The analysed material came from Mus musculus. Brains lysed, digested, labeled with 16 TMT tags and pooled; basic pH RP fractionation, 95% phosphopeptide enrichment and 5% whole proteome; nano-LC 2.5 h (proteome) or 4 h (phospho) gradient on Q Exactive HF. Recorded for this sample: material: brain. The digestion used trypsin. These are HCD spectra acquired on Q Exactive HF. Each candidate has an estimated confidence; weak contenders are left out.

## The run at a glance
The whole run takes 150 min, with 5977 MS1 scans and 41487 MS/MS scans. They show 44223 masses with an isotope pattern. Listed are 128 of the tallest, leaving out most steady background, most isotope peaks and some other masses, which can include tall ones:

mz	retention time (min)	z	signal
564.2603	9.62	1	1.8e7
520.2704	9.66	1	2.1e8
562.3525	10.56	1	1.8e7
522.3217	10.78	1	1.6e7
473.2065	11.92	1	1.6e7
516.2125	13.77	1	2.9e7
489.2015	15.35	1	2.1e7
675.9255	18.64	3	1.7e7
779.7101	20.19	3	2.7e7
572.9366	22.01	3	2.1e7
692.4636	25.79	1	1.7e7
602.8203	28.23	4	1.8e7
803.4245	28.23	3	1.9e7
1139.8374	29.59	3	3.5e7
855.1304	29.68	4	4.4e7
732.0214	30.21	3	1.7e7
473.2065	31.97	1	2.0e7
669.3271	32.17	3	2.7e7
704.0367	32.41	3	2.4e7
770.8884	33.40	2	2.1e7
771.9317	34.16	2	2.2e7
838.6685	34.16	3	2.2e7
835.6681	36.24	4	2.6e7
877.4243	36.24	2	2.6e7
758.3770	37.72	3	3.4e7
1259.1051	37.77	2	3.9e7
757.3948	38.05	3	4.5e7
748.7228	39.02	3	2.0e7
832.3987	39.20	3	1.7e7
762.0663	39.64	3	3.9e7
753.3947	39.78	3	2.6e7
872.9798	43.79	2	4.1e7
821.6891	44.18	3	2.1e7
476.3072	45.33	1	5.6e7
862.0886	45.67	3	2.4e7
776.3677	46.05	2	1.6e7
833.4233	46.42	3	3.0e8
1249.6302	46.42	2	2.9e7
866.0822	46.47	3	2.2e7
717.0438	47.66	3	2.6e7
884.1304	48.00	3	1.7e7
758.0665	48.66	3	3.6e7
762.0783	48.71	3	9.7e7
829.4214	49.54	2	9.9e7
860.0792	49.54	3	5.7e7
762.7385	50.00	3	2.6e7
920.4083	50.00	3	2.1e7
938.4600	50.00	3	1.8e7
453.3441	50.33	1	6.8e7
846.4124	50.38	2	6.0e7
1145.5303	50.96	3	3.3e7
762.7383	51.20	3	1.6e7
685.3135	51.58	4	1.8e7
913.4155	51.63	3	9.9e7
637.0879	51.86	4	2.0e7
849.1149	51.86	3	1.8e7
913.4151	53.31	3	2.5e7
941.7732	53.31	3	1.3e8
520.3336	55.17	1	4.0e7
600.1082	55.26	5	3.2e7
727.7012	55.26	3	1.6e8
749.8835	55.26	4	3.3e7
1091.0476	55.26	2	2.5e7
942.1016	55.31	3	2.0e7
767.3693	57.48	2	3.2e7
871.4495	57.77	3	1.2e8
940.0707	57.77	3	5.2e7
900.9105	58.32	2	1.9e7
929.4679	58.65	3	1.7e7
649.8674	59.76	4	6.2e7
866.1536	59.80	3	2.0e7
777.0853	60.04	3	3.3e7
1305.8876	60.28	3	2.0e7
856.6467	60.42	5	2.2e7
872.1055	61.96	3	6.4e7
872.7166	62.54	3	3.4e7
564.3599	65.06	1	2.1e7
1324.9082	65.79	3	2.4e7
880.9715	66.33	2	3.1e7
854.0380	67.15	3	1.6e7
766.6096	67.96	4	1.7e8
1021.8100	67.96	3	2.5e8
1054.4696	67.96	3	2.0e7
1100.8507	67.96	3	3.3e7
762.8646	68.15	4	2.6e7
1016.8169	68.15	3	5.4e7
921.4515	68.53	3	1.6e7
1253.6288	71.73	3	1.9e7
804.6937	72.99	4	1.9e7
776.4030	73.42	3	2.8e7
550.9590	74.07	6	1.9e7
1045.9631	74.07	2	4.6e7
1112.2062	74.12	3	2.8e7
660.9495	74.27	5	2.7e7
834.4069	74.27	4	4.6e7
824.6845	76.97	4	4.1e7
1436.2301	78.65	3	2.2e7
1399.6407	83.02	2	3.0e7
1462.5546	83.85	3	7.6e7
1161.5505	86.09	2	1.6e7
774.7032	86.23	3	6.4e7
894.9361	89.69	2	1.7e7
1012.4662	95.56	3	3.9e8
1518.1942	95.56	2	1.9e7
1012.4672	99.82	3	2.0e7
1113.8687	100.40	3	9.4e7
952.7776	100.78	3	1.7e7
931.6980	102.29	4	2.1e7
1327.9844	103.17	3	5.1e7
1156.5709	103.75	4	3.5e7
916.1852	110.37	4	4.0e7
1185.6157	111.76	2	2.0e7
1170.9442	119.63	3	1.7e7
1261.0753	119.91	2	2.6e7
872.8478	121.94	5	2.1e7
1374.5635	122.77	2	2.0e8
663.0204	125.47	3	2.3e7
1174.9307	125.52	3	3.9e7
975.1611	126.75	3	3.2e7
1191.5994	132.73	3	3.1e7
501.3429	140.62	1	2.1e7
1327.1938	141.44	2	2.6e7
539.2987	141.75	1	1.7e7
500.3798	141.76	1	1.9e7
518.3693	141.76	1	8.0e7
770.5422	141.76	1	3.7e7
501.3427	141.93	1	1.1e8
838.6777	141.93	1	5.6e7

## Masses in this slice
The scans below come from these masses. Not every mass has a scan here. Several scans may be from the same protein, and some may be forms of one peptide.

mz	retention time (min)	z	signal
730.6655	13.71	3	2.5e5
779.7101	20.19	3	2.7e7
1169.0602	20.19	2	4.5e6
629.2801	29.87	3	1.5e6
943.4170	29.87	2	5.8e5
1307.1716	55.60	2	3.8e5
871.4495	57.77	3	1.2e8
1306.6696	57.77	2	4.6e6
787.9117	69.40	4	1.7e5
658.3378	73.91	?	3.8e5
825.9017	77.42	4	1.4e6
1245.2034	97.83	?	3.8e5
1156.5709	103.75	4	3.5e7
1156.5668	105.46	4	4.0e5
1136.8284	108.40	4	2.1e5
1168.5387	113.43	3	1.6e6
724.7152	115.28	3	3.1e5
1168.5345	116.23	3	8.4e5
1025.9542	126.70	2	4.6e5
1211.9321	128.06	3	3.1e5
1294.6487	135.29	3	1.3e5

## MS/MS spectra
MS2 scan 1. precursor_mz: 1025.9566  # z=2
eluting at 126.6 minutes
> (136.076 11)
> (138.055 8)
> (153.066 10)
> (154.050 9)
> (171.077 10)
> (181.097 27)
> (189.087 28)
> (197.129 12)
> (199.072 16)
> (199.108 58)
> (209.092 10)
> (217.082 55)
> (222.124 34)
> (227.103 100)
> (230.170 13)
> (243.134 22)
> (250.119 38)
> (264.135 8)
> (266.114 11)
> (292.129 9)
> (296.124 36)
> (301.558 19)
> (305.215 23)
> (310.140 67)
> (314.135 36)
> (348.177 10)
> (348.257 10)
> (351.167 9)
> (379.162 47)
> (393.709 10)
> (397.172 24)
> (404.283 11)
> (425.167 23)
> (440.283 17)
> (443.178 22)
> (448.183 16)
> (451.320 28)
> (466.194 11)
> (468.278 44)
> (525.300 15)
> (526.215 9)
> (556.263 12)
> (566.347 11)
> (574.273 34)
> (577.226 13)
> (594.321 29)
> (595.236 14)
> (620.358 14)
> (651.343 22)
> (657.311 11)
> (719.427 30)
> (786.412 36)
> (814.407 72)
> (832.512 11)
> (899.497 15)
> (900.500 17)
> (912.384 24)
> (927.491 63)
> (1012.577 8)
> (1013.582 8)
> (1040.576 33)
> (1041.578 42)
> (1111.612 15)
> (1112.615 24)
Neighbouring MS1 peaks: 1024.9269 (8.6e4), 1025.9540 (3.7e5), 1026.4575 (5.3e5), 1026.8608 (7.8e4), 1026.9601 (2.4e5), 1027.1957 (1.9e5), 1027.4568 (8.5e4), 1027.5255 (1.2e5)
Interpretation: (+304.21)-YGS(+79.97)GYLLAST(+79.97)PESEL
Confidence: probable
Could also be: (+304.21)-YGS(+79.97)GYLLAS(+79.97)TPESEL (outside chance)
These differ only in where the modification sits.
Assigned peaks, assuming the first: 814.407 = b5-98; 927.491 = b6-98; 468.278 = b1; 1041.578 = b7-98 iso1; 296.124 = int(PES-18); 314.135 = int(PES); 574.273 = y5; 1040.576 = b7-98; 594.321 = b3-98; 912.384 = b5; 305.215 = cleaved tag; 243.134 = y2-18; 443.178 = int(PESE); 651.343 = b4-98; 440.283 = a1; 1111.612 = b8-98; 525.300 = b2; 556.263 = y5-18; 136.076 = Imm-Y; 657.311 = y6-98; 348.177 = y3

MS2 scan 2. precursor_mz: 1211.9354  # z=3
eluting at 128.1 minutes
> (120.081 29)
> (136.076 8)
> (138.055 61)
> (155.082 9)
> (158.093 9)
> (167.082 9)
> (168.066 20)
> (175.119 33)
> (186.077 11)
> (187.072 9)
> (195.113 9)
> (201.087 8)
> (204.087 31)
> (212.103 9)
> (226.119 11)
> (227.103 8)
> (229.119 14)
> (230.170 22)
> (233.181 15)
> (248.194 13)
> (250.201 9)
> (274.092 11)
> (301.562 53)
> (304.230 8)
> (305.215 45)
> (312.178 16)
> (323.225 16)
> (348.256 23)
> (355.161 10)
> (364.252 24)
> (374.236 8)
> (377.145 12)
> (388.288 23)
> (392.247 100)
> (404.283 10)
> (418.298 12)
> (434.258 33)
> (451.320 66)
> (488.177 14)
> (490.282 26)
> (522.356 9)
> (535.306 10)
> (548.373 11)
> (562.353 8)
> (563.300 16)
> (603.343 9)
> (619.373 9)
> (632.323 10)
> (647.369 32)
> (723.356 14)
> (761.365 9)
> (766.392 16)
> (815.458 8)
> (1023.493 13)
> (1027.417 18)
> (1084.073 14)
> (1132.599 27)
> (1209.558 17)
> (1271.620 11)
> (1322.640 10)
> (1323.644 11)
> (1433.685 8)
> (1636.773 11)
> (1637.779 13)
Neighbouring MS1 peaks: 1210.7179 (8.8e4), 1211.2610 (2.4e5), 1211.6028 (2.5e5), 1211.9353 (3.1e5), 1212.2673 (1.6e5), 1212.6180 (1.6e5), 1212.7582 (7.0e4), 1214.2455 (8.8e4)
Interpretation: (+304.21)-SPGTPAGEGSGS(+79.97)PPK(+304.21)WQIGEQEFEALMR via the M+2 peak
Confidence: uncertain
Could also be: (+304.21)-SPGTPAGEGS(+79.97)GSPPK(+304.21)WQIGEQEFEALMR via the M+2 peak (outside chance)
These differ only in where the modification sits.
Assigned peaks, assuming the first: 392.247 = b1; 305.215 = cleaved tag; 175.119 = y1; 647.369 = b4; 120.081 = Imm-F; 490.282 = y4; 364.252 = a1; 1209.558 = y10; 766.392 = y6; 1023.493 = y8; 1637.779 = y13 iso1; 1636.773 = y13; 1271.620 = b12-98; 226.119 = int(PAG); 1323.644 = y11 iso1; 355.161 = int(PAGE); 1322.640 = y11; 619.373 = a4; 158.093 = y1-17; 815.458 = b6

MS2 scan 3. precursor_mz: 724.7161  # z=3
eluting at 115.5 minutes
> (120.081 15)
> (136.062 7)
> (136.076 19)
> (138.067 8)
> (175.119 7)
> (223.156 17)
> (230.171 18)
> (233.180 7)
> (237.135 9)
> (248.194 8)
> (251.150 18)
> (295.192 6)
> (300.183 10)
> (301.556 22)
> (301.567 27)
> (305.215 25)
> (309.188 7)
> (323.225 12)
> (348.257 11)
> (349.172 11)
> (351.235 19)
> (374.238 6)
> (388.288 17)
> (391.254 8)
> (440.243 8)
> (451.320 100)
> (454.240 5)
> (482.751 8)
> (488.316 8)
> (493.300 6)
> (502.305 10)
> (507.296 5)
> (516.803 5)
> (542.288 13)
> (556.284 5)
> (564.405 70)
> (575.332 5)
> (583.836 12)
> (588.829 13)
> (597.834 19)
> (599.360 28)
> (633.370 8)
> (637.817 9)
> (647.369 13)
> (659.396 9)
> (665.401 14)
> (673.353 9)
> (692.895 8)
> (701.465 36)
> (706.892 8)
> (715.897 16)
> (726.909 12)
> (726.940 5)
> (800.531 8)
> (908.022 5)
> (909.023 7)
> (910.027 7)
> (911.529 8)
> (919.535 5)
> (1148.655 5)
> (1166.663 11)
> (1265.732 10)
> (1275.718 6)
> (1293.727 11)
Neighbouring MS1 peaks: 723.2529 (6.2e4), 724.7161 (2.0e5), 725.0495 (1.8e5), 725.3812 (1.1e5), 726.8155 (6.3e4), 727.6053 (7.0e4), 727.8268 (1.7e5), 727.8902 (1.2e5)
Interpretation: (+304.21)-S(+79.97)RS(+79.97)PLGFYVHLK(+304.21)
Confidence: secure
Assigned peaks: 451.320 = y1; 564.405 = y2; 701.465 = y3; 305.215 = cleaved tag; 136.076 = Imm-Y; 351.235 = y3(2+); 120.081 = Imm-F; 349.172 = b3-98(2+); 637.817 = b8-98(2+); 800.531 = y4; 482.751 = b6-98(2+); 454.240 = b5-98(2+); 556.284 = b7-98(2+)

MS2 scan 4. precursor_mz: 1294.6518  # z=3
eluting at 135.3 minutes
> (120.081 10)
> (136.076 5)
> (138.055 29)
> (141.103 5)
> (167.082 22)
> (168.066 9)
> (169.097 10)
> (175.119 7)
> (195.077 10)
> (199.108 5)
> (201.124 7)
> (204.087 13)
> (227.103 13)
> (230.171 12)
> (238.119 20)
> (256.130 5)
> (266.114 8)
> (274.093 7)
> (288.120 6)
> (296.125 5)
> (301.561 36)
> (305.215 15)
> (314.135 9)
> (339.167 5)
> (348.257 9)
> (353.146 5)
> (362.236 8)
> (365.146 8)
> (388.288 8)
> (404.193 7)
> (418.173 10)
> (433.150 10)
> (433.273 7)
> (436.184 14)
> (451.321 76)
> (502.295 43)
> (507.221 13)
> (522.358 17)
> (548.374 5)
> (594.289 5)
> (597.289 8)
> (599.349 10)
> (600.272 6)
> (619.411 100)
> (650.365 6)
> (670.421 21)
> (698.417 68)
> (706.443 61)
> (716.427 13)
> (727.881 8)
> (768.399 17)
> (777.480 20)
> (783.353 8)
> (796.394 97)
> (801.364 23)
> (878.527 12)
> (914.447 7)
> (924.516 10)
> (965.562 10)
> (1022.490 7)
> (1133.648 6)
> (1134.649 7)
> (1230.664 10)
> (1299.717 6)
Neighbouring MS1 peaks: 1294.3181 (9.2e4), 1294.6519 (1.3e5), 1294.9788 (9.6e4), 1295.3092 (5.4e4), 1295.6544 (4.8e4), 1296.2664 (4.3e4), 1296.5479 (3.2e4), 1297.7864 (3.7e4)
Interpretation: (+304.21)-GAS(+79.97)PVPESSLTADLLSVDAFAAPS(+79.97)PASTASPAK(+304.21) via the M+1 peak
Confidence: probable
Assigned peaks: 619.411 = y3; 796.394 = b5; 451.321 = y1; 698.417 = b5-98; 706.443 = y4; 502.295 = b3-98; 238.119 = int(PAS-18); 777.480 = y5; 768.399 = a5; 522.358 = y2; 305.215 = cleaved tag; 227.103 = int(PE); 878.527 = y6; 433.150 = int(APS(+79.97)P); 120.081 = Imm-F; 169.097 = int(AP); 599.349 = b4-98; 965.562 = y7; 924.516 = b7-98; 314.135 = int(PES); 597.289 = int(PVPESS); 362.236 = b1; 201.124 = int(SL); 433.273 = b2; 1022.490 = b7; 1134.649 = y9 iso1; 1133.648 = y9; 288.120 = int(TAD); 600.272 = b3; 1299.717 = y11-98; 650.365 = y11-98(2+); 296.125 = int(PES-18); 199.108 = int(PE-28); 141.103 = int(AP-28); 256.130 = int(PAS)

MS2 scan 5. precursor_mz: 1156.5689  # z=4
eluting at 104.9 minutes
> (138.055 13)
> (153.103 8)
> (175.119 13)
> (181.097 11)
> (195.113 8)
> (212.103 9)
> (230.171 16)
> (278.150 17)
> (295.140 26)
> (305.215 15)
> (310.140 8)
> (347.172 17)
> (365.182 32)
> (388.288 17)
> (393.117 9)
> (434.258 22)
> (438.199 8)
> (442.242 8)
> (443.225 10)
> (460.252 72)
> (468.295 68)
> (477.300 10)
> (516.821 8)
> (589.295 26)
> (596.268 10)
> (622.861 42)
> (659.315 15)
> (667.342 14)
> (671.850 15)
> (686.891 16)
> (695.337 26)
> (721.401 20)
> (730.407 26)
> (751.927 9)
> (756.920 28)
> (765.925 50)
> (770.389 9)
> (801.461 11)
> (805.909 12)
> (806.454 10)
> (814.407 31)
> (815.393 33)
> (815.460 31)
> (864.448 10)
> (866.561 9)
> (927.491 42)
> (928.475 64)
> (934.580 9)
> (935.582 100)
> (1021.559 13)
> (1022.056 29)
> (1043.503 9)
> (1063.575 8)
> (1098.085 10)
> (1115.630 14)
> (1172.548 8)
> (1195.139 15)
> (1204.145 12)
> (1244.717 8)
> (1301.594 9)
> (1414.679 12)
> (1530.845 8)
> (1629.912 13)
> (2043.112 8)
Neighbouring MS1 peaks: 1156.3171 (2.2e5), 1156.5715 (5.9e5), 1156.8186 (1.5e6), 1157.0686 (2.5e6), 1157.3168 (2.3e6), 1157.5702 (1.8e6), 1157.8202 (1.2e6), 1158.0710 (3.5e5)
Interpretation: not identified

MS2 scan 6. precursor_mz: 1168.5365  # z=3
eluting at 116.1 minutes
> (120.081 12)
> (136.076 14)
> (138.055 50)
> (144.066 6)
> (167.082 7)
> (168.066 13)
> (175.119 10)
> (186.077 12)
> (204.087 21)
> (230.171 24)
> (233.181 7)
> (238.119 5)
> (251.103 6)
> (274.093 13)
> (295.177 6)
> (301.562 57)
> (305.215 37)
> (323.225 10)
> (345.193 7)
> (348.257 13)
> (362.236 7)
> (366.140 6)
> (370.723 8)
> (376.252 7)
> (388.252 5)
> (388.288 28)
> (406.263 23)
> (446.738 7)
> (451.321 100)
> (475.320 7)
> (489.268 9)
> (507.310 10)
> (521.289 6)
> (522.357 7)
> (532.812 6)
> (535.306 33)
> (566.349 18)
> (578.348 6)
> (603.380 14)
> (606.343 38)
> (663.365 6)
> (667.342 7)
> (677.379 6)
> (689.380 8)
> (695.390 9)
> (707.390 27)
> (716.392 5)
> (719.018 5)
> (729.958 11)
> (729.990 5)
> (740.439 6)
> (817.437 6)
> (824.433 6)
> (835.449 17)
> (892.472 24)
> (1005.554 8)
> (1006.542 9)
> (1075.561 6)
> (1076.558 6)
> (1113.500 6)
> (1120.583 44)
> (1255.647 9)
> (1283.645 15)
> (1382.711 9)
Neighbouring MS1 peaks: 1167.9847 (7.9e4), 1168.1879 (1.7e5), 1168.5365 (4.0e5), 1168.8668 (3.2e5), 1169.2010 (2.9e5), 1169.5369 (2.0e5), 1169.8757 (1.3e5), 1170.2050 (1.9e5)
Interpretation: (+304.21)-AVQHLQT(+79.97)ISNLSENQAS(+79.97)EEEDELGELR
Confidence: outside chance
Could also be: (+304.21)-AVQHLQT(+79.97)IS(+79.97)NLSENQASEEEDELGELR (outside chance); (+304.21)-AVQHLQT(+79.97)ISNLS(+79.97)ENQASEEEDELGELR (outside chance)
These differ only in where the modification sits.
Assigned peaks, assuming the first: 305.215 = cleaved tag; 603.380 = b3; 348.257 = a1; 175.119 = y1; 370.723 = b4(2+); 475.320 = b2; 376.252 = b1; 532.812 = b7-98(2+); 740.439 = b4; 716.392 = y6

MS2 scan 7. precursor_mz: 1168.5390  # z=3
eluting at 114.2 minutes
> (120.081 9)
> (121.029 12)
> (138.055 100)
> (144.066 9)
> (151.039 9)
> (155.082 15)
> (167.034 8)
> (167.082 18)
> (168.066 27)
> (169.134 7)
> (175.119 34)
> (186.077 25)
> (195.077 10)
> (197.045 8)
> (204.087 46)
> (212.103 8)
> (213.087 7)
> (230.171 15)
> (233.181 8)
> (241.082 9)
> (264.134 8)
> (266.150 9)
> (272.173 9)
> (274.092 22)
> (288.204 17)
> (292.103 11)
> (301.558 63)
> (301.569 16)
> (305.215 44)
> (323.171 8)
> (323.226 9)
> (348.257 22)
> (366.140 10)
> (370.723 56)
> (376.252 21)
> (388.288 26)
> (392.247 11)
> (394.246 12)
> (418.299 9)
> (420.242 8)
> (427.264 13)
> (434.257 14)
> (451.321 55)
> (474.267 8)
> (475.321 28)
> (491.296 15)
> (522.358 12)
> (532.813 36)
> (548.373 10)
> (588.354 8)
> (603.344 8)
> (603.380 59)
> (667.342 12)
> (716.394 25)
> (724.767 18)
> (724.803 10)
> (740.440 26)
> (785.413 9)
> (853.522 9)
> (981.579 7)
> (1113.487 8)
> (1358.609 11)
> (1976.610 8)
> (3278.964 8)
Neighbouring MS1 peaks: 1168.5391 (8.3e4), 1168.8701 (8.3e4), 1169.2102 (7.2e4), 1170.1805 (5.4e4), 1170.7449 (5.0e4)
Interpretation: (+304.21)-AVQHLQT(+79.97)ISNLSENQAS(+79.97)EEEDELGELR
Confidence: favoured
Could also be: (+304.21)-AVQHLQT(+79.97)ISNLS(+79.97)ENQASEEEDELGELR (outside chance); (+304.21)-AVQHLQT(+79.97)IS(+79.97)NLSENQASEEEDELGELR (outside chance)
These differ only in where the modification sits.
Assigned peaks, assuming the first: 603.380 = b3; 370.723 = b4(2+); 305.215 = cleaved tag; 532.813 = b7-98(2+); 175.119 = y1; 475.321 = b2; 740.440 = b4; 716.394 = y6; 348.257 = a1; 376.252 = b1; 288.204 = y2; 491.296 = b6(2+); 427.264 = b5(2+); 1358.609 = y12-98; 853.522 = b5; 474.267 = y4; 981.579 = b6

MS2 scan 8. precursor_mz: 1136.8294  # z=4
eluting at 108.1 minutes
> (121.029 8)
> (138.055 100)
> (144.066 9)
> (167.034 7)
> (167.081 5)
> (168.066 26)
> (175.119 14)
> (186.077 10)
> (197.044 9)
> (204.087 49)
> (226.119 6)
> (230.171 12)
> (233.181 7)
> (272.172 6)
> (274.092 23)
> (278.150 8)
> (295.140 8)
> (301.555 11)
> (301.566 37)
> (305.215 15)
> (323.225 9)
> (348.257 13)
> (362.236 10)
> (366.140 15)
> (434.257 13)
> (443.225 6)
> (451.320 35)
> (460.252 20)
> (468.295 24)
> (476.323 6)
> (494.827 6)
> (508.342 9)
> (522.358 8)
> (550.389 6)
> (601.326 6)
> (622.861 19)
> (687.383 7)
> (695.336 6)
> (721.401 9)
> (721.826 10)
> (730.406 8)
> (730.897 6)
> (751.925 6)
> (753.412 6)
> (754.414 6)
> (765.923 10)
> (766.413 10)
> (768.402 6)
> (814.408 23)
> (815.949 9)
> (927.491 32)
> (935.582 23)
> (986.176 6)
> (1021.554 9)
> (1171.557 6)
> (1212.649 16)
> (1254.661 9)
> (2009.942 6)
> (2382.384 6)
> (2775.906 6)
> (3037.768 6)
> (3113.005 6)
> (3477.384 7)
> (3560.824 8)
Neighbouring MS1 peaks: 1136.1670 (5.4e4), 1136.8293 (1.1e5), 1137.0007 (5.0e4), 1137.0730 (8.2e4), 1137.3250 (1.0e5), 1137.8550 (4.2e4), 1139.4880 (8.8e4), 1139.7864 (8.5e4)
Interpretation: (+304.21)-EK(+304.21)S(+79.97)PPDQSAVPNT(+79.97)PPSTPVK(+304.21)LEEDLPQEPTSR via the M+1 peak
Confidence: probable
Assigned peaks: 927.491 = y8; 468.295 = b3-98(2+); 935.582 = b3-98; 814.408 = y7; 460.252 = y4; 622.861 = b6-98(2+); 1212.649 = y19(2+); 305.215 = cleaved tag; 175.119 = y1; 434.257 = b1; 765.923 = b9-98(2+); 1021.554 = y15(2+); 730.406 = b8-98(2+); 443.225 = y4-17; 1171.557 = y10

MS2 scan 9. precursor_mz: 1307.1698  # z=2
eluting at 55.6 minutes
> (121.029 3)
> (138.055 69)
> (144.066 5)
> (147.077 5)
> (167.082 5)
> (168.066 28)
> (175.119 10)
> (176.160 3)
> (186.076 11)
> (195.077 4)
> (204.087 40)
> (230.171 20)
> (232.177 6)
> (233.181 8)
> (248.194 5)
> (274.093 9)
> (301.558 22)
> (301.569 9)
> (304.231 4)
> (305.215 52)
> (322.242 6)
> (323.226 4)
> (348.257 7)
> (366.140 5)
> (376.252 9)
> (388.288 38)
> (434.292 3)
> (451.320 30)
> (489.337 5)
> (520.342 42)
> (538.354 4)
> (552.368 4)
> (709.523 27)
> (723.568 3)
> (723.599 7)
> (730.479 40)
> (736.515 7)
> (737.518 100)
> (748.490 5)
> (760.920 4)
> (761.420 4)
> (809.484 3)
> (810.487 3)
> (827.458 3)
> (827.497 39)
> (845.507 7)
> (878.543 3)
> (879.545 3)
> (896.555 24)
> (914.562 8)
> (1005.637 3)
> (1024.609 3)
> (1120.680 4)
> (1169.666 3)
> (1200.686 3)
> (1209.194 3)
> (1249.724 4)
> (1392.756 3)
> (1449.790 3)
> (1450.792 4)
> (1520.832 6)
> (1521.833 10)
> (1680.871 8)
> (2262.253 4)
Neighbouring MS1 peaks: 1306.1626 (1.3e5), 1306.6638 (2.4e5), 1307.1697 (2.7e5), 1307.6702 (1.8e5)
Interpretation: (+304.21)-K(+304.21)PGNNEGSGAPS(+79.97)PLS(+79.97)K(+304.21) via the M+1 peak
Confidence: probable
Assigned peaks: 737.518 = b1; 305.215 = cleaved tag; 520.342 = y2-98; 730.479 = y4-98; 451.320 = y1; 709.523 = a1; 1521.833 = b10 iso1; 1520.832 = b10; 761.420 = b10(2+) iso1; 1450.792 = b9 iso1; 760.920 = b10(2+); 434.292 = y1-17; 1005.637 = b4; 1449.790 = b9

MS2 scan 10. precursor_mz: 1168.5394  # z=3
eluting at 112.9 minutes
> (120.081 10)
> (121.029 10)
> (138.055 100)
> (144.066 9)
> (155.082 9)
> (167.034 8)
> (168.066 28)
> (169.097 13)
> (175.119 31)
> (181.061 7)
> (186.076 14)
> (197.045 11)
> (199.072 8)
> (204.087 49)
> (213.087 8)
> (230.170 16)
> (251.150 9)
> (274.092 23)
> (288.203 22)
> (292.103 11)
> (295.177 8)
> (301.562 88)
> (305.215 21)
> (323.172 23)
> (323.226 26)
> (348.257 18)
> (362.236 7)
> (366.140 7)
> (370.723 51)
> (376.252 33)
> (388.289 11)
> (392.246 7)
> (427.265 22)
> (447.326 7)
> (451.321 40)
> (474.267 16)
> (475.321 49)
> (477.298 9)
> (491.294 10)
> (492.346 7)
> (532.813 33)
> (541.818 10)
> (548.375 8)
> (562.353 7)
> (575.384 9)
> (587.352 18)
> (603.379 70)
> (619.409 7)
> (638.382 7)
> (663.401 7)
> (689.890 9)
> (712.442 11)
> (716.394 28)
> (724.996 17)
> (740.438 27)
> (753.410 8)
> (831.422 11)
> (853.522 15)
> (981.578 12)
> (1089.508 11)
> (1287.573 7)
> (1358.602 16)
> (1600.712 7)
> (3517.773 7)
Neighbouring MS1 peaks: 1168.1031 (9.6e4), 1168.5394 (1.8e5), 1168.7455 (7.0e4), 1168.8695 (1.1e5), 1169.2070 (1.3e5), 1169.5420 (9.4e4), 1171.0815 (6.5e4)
Interpretation: (+304.21)-AVQHLQT(+79.97)ISNLSENQAS(+79.97)EEEDELGELR
Confidence: uncertain
Could also be: (+304.21)-AVQHLQTIS(+79.97)NLSENQAS(+79.97)EEEDELGELR (outside chance)
These differ only in where the modification sits.
Assigned peaks, assuming the first: 603.379 = b3; 370.723 = b4(2+); 475.321 = b2; 532.813 = b7-98(2+); 376.252 = b1; 175.119 = y1; 716.394 = y6; 740.438 = b4; 288.203 = y2; 427.265 = b5(2+); 305.215 = cleaved tag; 348.257 = a1; 587.352 = y5; 1358.602 = y12-98; 474.267 = y4; 853.522 = b5; 981.578 = b6; 831.422 = y7; 1089.508 = y9; 712.442 = a4; 491.294 = b6(2+); 251.150 = int(HL); 575.384 = a3; 689.890 = b10-98(2+); 447.326 = a2; 1287.573 = y11-98; 1600.712 = y14-98

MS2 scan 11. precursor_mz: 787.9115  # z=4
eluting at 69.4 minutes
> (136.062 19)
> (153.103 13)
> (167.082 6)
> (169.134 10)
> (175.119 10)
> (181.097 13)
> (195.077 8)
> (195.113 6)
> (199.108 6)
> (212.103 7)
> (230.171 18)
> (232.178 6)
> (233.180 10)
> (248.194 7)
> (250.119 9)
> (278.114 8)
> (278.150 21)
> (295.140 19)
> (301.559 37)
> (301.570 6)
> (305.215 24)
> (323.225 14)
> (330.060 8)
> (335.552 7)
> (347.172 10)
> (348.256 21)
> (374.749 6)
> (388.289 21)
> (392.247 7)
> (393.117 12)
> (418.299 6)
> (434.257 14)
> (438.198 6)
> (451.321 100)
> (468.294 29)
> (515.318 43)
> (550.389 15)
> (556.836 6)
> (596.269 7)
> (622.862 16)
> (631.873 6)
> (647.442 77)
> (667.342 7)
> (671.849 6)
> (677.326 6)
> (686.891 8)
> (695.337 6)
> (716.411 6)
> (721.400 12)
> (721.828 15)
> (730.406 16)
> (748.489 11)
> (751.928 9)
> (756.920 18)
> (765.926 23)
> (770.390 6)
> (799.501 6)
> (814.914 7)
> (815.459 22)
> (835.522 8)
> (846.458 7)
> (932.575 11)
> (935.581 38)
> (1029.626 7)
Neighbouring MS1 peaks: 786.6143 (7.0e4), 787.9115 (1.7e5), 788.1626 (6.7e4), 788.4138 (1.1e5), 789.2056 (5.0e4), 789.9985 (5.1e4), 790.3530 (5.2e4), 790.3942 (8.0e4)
Interpretation: (+304.21)-EK(+304.21)S(+79.97)PPDQSAVPNT(+79.97)PPSTPVK(+304.21)
Confidence: secure
Assigned peaks: 451.321 = y1; 647.442 = y3; 515.318 = y7(2+); 935.581 = b3-98; 468.294 = b3-98(2+); 305.215 = cleaved tag; 765.926 = b9-98(2+); 815.459 = b10-98(2+); 622.862 = b6-98(2+); 730.406 = b8-98(2+); 550.389 = y2; 434.257 = b1; 181.097 = int(TP-18); 393.117 = int(PNT(+79.97)); 932.575 = y6; 748.489 = y4; 686.891 = b7-98(2+); 835.522 = y5; 212.103 = int(PN); 814.914 = b9(2+); 596.269 = int(PPDQSA); 1029.626 = y7; 671.849 = b6(2+); 195.113 = int(PP); 556.836 = y8-98(2+); 438.198 = int(PPDQ); 770.390 = b8-18(2+); 199.108 = int(TP); 374.749 = y4(2+)

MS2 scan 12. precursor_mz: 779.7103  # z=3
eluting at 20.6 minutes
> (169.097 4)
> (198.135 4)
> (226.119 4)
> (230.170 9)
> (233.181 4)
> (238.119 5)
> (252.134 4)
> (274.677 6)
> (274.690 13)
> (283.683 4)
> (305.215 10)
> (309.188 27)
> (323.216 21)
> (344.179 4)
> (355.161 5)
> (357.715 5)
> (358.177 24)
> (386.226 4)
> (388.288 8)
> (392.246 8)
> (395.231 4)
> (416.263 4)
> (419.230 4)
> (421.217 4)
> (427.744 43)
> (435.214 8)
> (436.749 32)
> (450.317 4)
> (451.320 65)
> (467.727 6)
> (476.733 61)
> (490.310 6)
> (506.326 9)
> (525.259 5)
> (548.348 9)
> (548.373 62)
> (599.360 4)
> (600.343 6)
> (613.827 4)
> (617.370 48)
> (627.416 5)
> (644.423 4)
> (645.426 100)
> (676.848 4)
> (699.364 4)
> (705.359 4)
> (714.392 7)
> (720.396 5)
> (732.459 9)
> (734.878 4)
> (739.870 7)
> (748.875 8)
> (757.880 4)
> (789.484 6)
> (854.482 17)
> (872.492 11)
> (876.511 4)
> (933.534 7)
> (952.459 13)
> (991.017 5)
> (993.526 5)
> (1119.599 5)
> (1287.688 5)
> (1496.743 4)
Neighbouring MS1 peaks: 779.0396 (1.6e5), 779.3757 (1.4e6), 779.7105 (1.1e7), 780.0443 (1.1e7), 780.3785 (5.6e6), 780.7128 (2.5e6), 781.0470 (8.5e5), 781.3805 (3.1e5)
Interpretation: (+304.21)-SRS(+79.97)PGT(+79.97)PAGEGSGSPPK(+304.21)
Confidence: secure
Assigned peaks: 645.426 = y3; 451.320 = y1; 548.373 = y2; 476.733 = b6-98(2+); 617.370 = b3-98; 309.188 = b3-98(2+); 358.177 = b3(2+); 323.216 = y3(2+); 274.690 = y2(2+); 952.459 = b6-98; 305.215 = cleaved tag; 548.348 = b2; 732.459 = y4; 435.214 = b5(2+); 392.246 = b1; 933.534 = y7; 274.677 = b2(2+); 789.484 = y5; 627.416 = y3-18; 357.715 = b4-98(2+); 355.161 = int(PAGE); 1119.599 = y9; 525.259 = b7-98(2+); 1287.688 = y11; 226.119 = int(PAG); 876.511 = y6; 169.097 = int(PA); 386.226 = b5-98(2+)

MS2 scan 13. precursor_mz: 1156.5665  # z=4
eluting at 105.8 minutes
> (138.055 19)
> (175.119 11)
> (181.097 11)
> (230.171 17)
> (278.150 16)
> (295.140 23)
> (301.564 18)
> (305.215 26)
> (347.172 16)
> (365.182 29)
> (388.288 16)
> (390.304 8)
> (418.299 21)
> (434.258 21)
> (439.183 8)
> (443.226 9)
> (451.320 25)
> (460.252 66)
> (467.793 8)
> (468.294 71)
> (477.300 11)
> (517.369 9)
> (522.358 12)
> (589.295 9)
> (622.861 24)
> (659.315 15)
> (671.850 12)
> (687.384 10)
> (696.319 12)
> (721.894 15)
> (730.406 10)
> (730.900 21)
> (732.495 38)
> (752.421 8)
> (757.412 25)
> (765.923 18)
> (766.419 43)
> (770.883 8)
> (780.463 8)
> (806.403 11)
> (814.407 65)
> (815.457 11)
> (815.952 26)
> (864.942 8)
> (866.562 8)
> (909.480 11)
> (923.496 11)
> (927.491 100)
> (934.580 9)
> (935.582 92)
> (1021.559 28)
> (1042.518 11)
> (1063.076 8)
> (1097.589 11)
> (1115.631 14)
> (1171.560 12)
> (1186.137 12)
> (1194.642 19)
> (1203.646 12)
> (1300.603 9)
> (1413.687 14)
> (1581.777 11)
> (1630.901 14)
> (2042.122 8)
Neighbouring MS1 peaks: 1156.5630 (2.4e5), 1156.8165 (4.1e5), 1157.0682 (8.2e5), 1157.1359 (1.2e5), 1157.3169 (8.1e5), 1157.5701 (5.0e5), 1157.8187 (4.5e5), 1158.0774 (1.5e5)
Interpretation: (+304.21)-EK(+304.21)S(+79.97)PPDQSAVPNT(+79.97)PPST(+79.97)PVK(+304.21)LEEDLPQEPTSR
Confidence: probable
Assigned peaks: 927.491 = y8; 935.582 = b3-98; 468.294 = b3-98(2+); 460.252 = y4; 814.407 = y7; 1021.559 = y15(2+); 305.215 = cleaved tag; 622.861 = b6-98(2+); 434.258 = b1; 765.923 = b9-98(2+); 1413.687 = y12; 671.850 = b6(2+); 1171.560 = y10; 1203.646 = y19-98(2+); 175.119 = y1; 806.403 = b9-17(2+); 923.496 = y13(2+); 909.480 = y8-18; 1042.518 = y9; 815.457 = b10-98(2+); 730.406 = b8-98(2+); 589.295 = y5; 443.226 = y4-17; 1300.603 = y11; 2042.122 = y15; 866.562 = b2; 770.883 = b8-17(2+); 1063.076 = y16-98(2+)

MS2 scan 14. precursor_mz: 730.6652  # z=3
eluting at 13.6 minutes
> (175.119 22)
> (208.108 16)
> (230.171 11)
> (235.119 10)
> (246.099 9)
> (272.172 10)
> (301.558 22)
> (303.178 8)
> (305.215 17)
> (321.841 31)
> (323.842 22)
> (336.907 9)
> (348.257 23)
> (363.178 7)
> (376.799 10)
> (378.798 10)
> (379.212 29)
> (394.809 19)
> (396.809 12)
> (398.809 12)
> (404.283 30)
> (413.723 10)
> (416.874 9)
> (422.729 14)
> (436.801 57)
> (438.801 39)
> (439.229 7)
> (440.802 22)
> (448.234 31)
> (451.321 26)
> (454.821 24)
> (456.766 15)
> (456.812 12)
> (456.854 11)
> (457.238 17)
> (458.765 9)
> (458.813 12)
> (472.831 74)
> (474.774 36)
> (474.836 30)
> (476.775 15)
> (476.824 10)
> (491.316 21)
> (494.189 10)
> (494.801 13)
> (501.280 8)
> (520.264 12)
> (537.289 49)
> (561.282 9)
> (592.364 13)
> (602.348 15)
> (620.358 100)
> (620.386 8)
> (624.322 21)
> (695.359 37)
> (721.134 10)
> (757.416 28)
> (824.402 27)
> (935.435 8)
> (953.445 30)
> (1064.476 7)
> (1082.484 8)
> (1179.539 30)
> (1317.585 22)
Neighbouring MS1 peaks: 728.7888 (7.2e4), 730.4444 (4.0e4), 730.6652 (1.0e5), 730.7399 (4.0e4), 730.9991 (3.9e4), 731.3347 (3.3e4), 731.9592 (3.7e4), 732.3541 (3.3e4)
Interpretation: (+304.21)-VSEHS(+79.97)SPEEEASPHQR
Confidence: uncertain
Could also be: (+304.21)-VSEHSS(+79.97)PEEEASPHQR (uncertain)
These differ only in where the modification sits.
Assigned peaks, assuming the first: 620.358 = b3; 537.289 = y4; 695.359 = y6; 953.445 = y8; 1179.539 = y10; 404.283 = b1; 379.212 = b4(2+); 757.416 = b4; 824.402 = y7; 175.119 = y1; 491.316 = b2; 624.322 = y5; 305.215 = cleaved tag; 457.238 = b6-98(2+); 602.348 = b3-18; 592.364 = a3; 520.264 = y4-17; 413.723 = b5-98(2+); 235.119 = int(PH); 935.435 = y8-18; 1082.484 = y9; 303.178 = y2; 1064.476 = y9-18; 363.178 = int(PHQ)

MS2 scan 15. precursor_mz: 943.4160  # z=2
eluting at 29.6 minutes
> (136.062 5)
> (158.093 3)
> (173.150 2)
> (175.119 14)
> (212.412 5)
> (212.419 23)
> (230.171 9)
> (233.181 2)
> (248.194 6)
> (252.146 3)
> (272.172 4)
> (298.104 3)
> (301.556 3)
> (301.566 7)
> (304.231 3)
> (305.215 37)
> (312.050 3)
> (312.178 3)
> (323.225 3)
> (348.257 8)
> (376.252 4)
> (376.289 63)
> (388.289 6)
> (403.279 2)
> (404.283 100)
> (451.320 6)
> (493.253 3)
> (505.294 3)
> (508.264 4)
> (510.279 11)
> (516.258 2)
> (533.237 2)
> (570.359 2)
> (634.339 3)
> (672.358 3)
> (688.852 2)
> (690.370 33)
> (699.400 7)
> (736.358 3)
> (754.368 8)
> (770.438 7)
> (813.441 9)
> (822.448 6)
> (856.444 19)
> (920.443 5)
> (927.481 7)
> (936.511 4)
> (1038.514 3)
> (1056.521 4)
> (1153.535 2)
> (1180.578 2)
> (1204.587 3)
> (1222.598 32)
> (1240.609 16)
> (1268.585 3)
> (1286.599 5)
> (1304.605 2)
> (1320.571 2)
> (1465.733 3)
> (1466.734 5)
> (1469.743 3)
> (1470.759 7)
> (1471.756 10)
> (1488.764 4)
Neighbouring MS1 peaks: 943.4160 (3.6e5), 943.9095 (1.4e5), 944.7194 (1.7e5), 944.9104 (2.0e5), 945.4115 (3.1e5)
Interpretation: (+304.21)-VPS(+79.97)EAPS(+79.97)PM(+15.99)PTHR
Confidence: secure
Assigned peaks: 404.283 = b1; 376.289 = a1; 305.215 = cleaved tag; 690.370 = y6-64; 175.119 = y1; 510.279 = y4; 754.368 = y6; 770.438 = b5-98; 699.400 = b4-98; 920.443 = y8-98; 312.178 = y2; 158.093 = y1-17; 493.253 = y4-17; 736.358 = y6-18; 570.359 = b3-98

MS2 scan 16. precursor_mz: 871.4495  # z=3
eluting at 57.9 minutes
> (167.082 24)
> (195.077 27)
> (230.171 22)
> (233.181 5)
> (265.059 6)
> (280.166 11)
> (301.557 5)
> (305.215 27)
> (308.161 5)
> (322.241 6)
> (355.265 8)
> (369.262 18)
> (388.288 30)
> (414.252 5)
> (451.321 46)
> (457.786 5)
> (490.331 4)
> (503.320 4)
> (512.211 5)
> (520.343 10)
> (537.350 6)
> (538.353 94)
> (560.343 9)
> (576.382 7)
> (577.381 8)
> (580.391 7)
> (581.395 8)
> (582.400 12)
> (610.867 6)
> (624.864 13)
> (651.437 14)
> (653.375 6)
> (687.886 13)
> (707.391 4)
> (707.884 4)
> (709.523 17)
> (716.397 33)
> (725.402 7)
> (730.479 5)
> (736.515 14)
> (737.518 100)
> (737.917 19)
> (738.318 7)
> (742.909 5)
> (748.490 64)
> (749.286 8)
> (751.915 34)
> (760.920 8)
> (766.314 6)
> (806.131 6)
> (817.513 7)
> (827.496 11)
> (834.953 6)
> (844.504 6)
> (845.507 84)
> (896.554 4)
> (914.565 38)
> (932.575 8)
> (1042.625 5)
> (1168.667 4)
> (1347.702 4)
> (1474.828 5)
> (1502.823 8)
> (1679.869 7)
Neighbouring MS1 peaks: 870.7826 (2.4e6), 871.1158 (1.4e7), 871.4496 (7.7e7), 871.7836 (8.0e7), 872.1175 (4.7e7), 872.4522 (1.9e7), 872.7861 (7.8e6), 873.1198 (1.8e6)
Interpretation: (+304.21)-K(+304.21)PGNNEGS(+79.97)GAPS(+79.97)PLSK(+304.21)
Confidence: secure
Assigned peaks: 737.518 = b1; 538.353 = y2; 748.490 = y4; 451.321 = y1; 914.565 = y6-98; 751.915 = b10-98(2+); 716.397 = b9-98(2+); 305.215 = cleaved tag; 369.262 = b1(2+); 709.523 = a1; 651.437 = y3; 687.886 = b8-98(2+); 624.864 = b6(2+); 520.343 = y2-18; 560.343 = b5(2+); 1502.823 = b10-98; 817.513 = y5-98; 653.375 = b7(2+); 265.059 = int(PS(+79.97)); 730.479 = y4-18; 512.211 = int(PGNNE); 1042.625 = y8-98; 457.786 = y6-98(2+); 503.320 = b4(2+)

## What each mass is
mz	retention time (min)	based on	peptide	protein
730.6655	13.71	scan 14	(+304.21)-VSEHS(+79.97)SPEEEASPHQR (site uncertain)	Ppp1r1b
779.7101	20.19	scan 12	(+304.21)-SRS(+79.97)PGT(+79.97)PAGEGSGSPPK(+304.21)	Add1
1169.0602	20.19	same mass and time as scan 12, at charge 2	(+304.21)-SRS(+79.97)PGT(+79.97)PAGEGSGSPPK(+304.21)	Add1
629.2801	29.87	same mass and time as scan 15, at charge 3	(+304.21)-VPS(+79.97)EAPS(+79.97)PM(+15.99)PTHR	Slc6a17
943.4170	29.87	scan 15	(+304.21)-VPS(+79.97)EAPS(+79.97)PM(+15.99)PTHR	Slc6a17
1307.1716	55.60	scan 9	(+304.21)-K(+304.21)PGNNEGSGAPS(+79.97)PLS(+79.97)K(+304.21) via the M+1 peak	Snap91
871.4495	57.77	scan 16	(+304.21)-K(+304.21)PGNNEGS(+79.97)GAPS(+79.97)PLSK(+304.21)	Snap91
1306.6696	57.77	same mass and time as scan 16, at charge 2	(+304.21)-K(+304.21)PGNNEGS(+79.97)GAPS(+79.97)PLSK(+304.21)	Snap91
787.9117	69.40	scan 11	(+304.21)-EK(+304.21)S(+79.97)PPDQSAVPNT(+79.97)PPSTPVK(+304.21)	Add1
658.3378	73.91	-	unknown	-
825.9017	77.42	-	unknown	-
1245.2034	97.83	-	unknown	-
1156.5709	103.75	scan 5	unknown	-
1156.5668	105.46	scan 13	(+304.21)-EK(+304.21)S(+79.97)PPDQSAVPNT(+79.97)PPST(+79.97)PVK(+304.21)LEEDLPQEPTSR	Add1
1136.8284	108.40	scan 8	(+304.21)-EK(+304.21)S(+79.97)PPDQSAVPNT(+79.97)PPSTPVK(+304.21)LEEDLPQEPTSR via the M+1 peak	Add1
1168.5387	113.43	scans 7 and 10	(+304.21)-AVQHLQT(+79.97)ISNLSENQAS(+79.97)EEEDELGELR (site uncertain)	Ppp1r1b
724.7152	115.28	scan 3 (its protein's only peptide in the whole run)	(+304.21)-S(+79.97)RS(+79.97)PLGFYVHLK(+304.21)	Rbm12b1 (or a close relative) (rests on one peptide)
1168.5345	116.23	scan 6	(+304.21)-AVQHLQT(+79.97)ISNLSENQAS(+79.97)EEEDELGELR (site uncertain)	Ppp1r1b
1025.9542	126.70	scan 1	(+304.21)-YGS(+79.97)GYLLAST(+79.97)PESEL (site uncertain)	Slc6a17
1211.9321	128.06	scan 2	(+304.21)-SPGTPAGEGSGS(+79.97)PPK(+304.21)WQIGEQEFEALMR via the M+2 peak (site uncertain)	Add1
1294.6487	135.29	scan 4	(+304.21)-GAS(+79.97)PVPESSLTADLLSVDAFAAPS(+79.97)PASTASPAK(+304.21) via the M+1 peak	Snap91

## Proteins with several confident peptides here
- Scans 1 and 15: 2 peptides of Sodium-dependent neutral amino acid transporter SLC6A17 (Slc6a17, Q8BJI1). These scans cover residues 680-692 and 713-727 of its 727 residues.
- Scans 2, 8, 11, 12 and 13: 4 peptides of Alpha-adducin (Add1, Q9QYC0). These scans cover residues 353-382 and 598-629 of its 735 residues.
- Scans 4, 9 and 16: 2 peptides of Clathrin coat assembly protein AP180 (Snap91, Q61548). These scans cover residues 289-304 and 598-630 of its 901 residues.
- Scans 6, 7, 10 and 14: 2 peptides of Protein phosphatase 1 regulatory subunit 1B (Ppp1r1b, Q60829). These scans cover residues 41-56 and 81-107 of its 194 residues.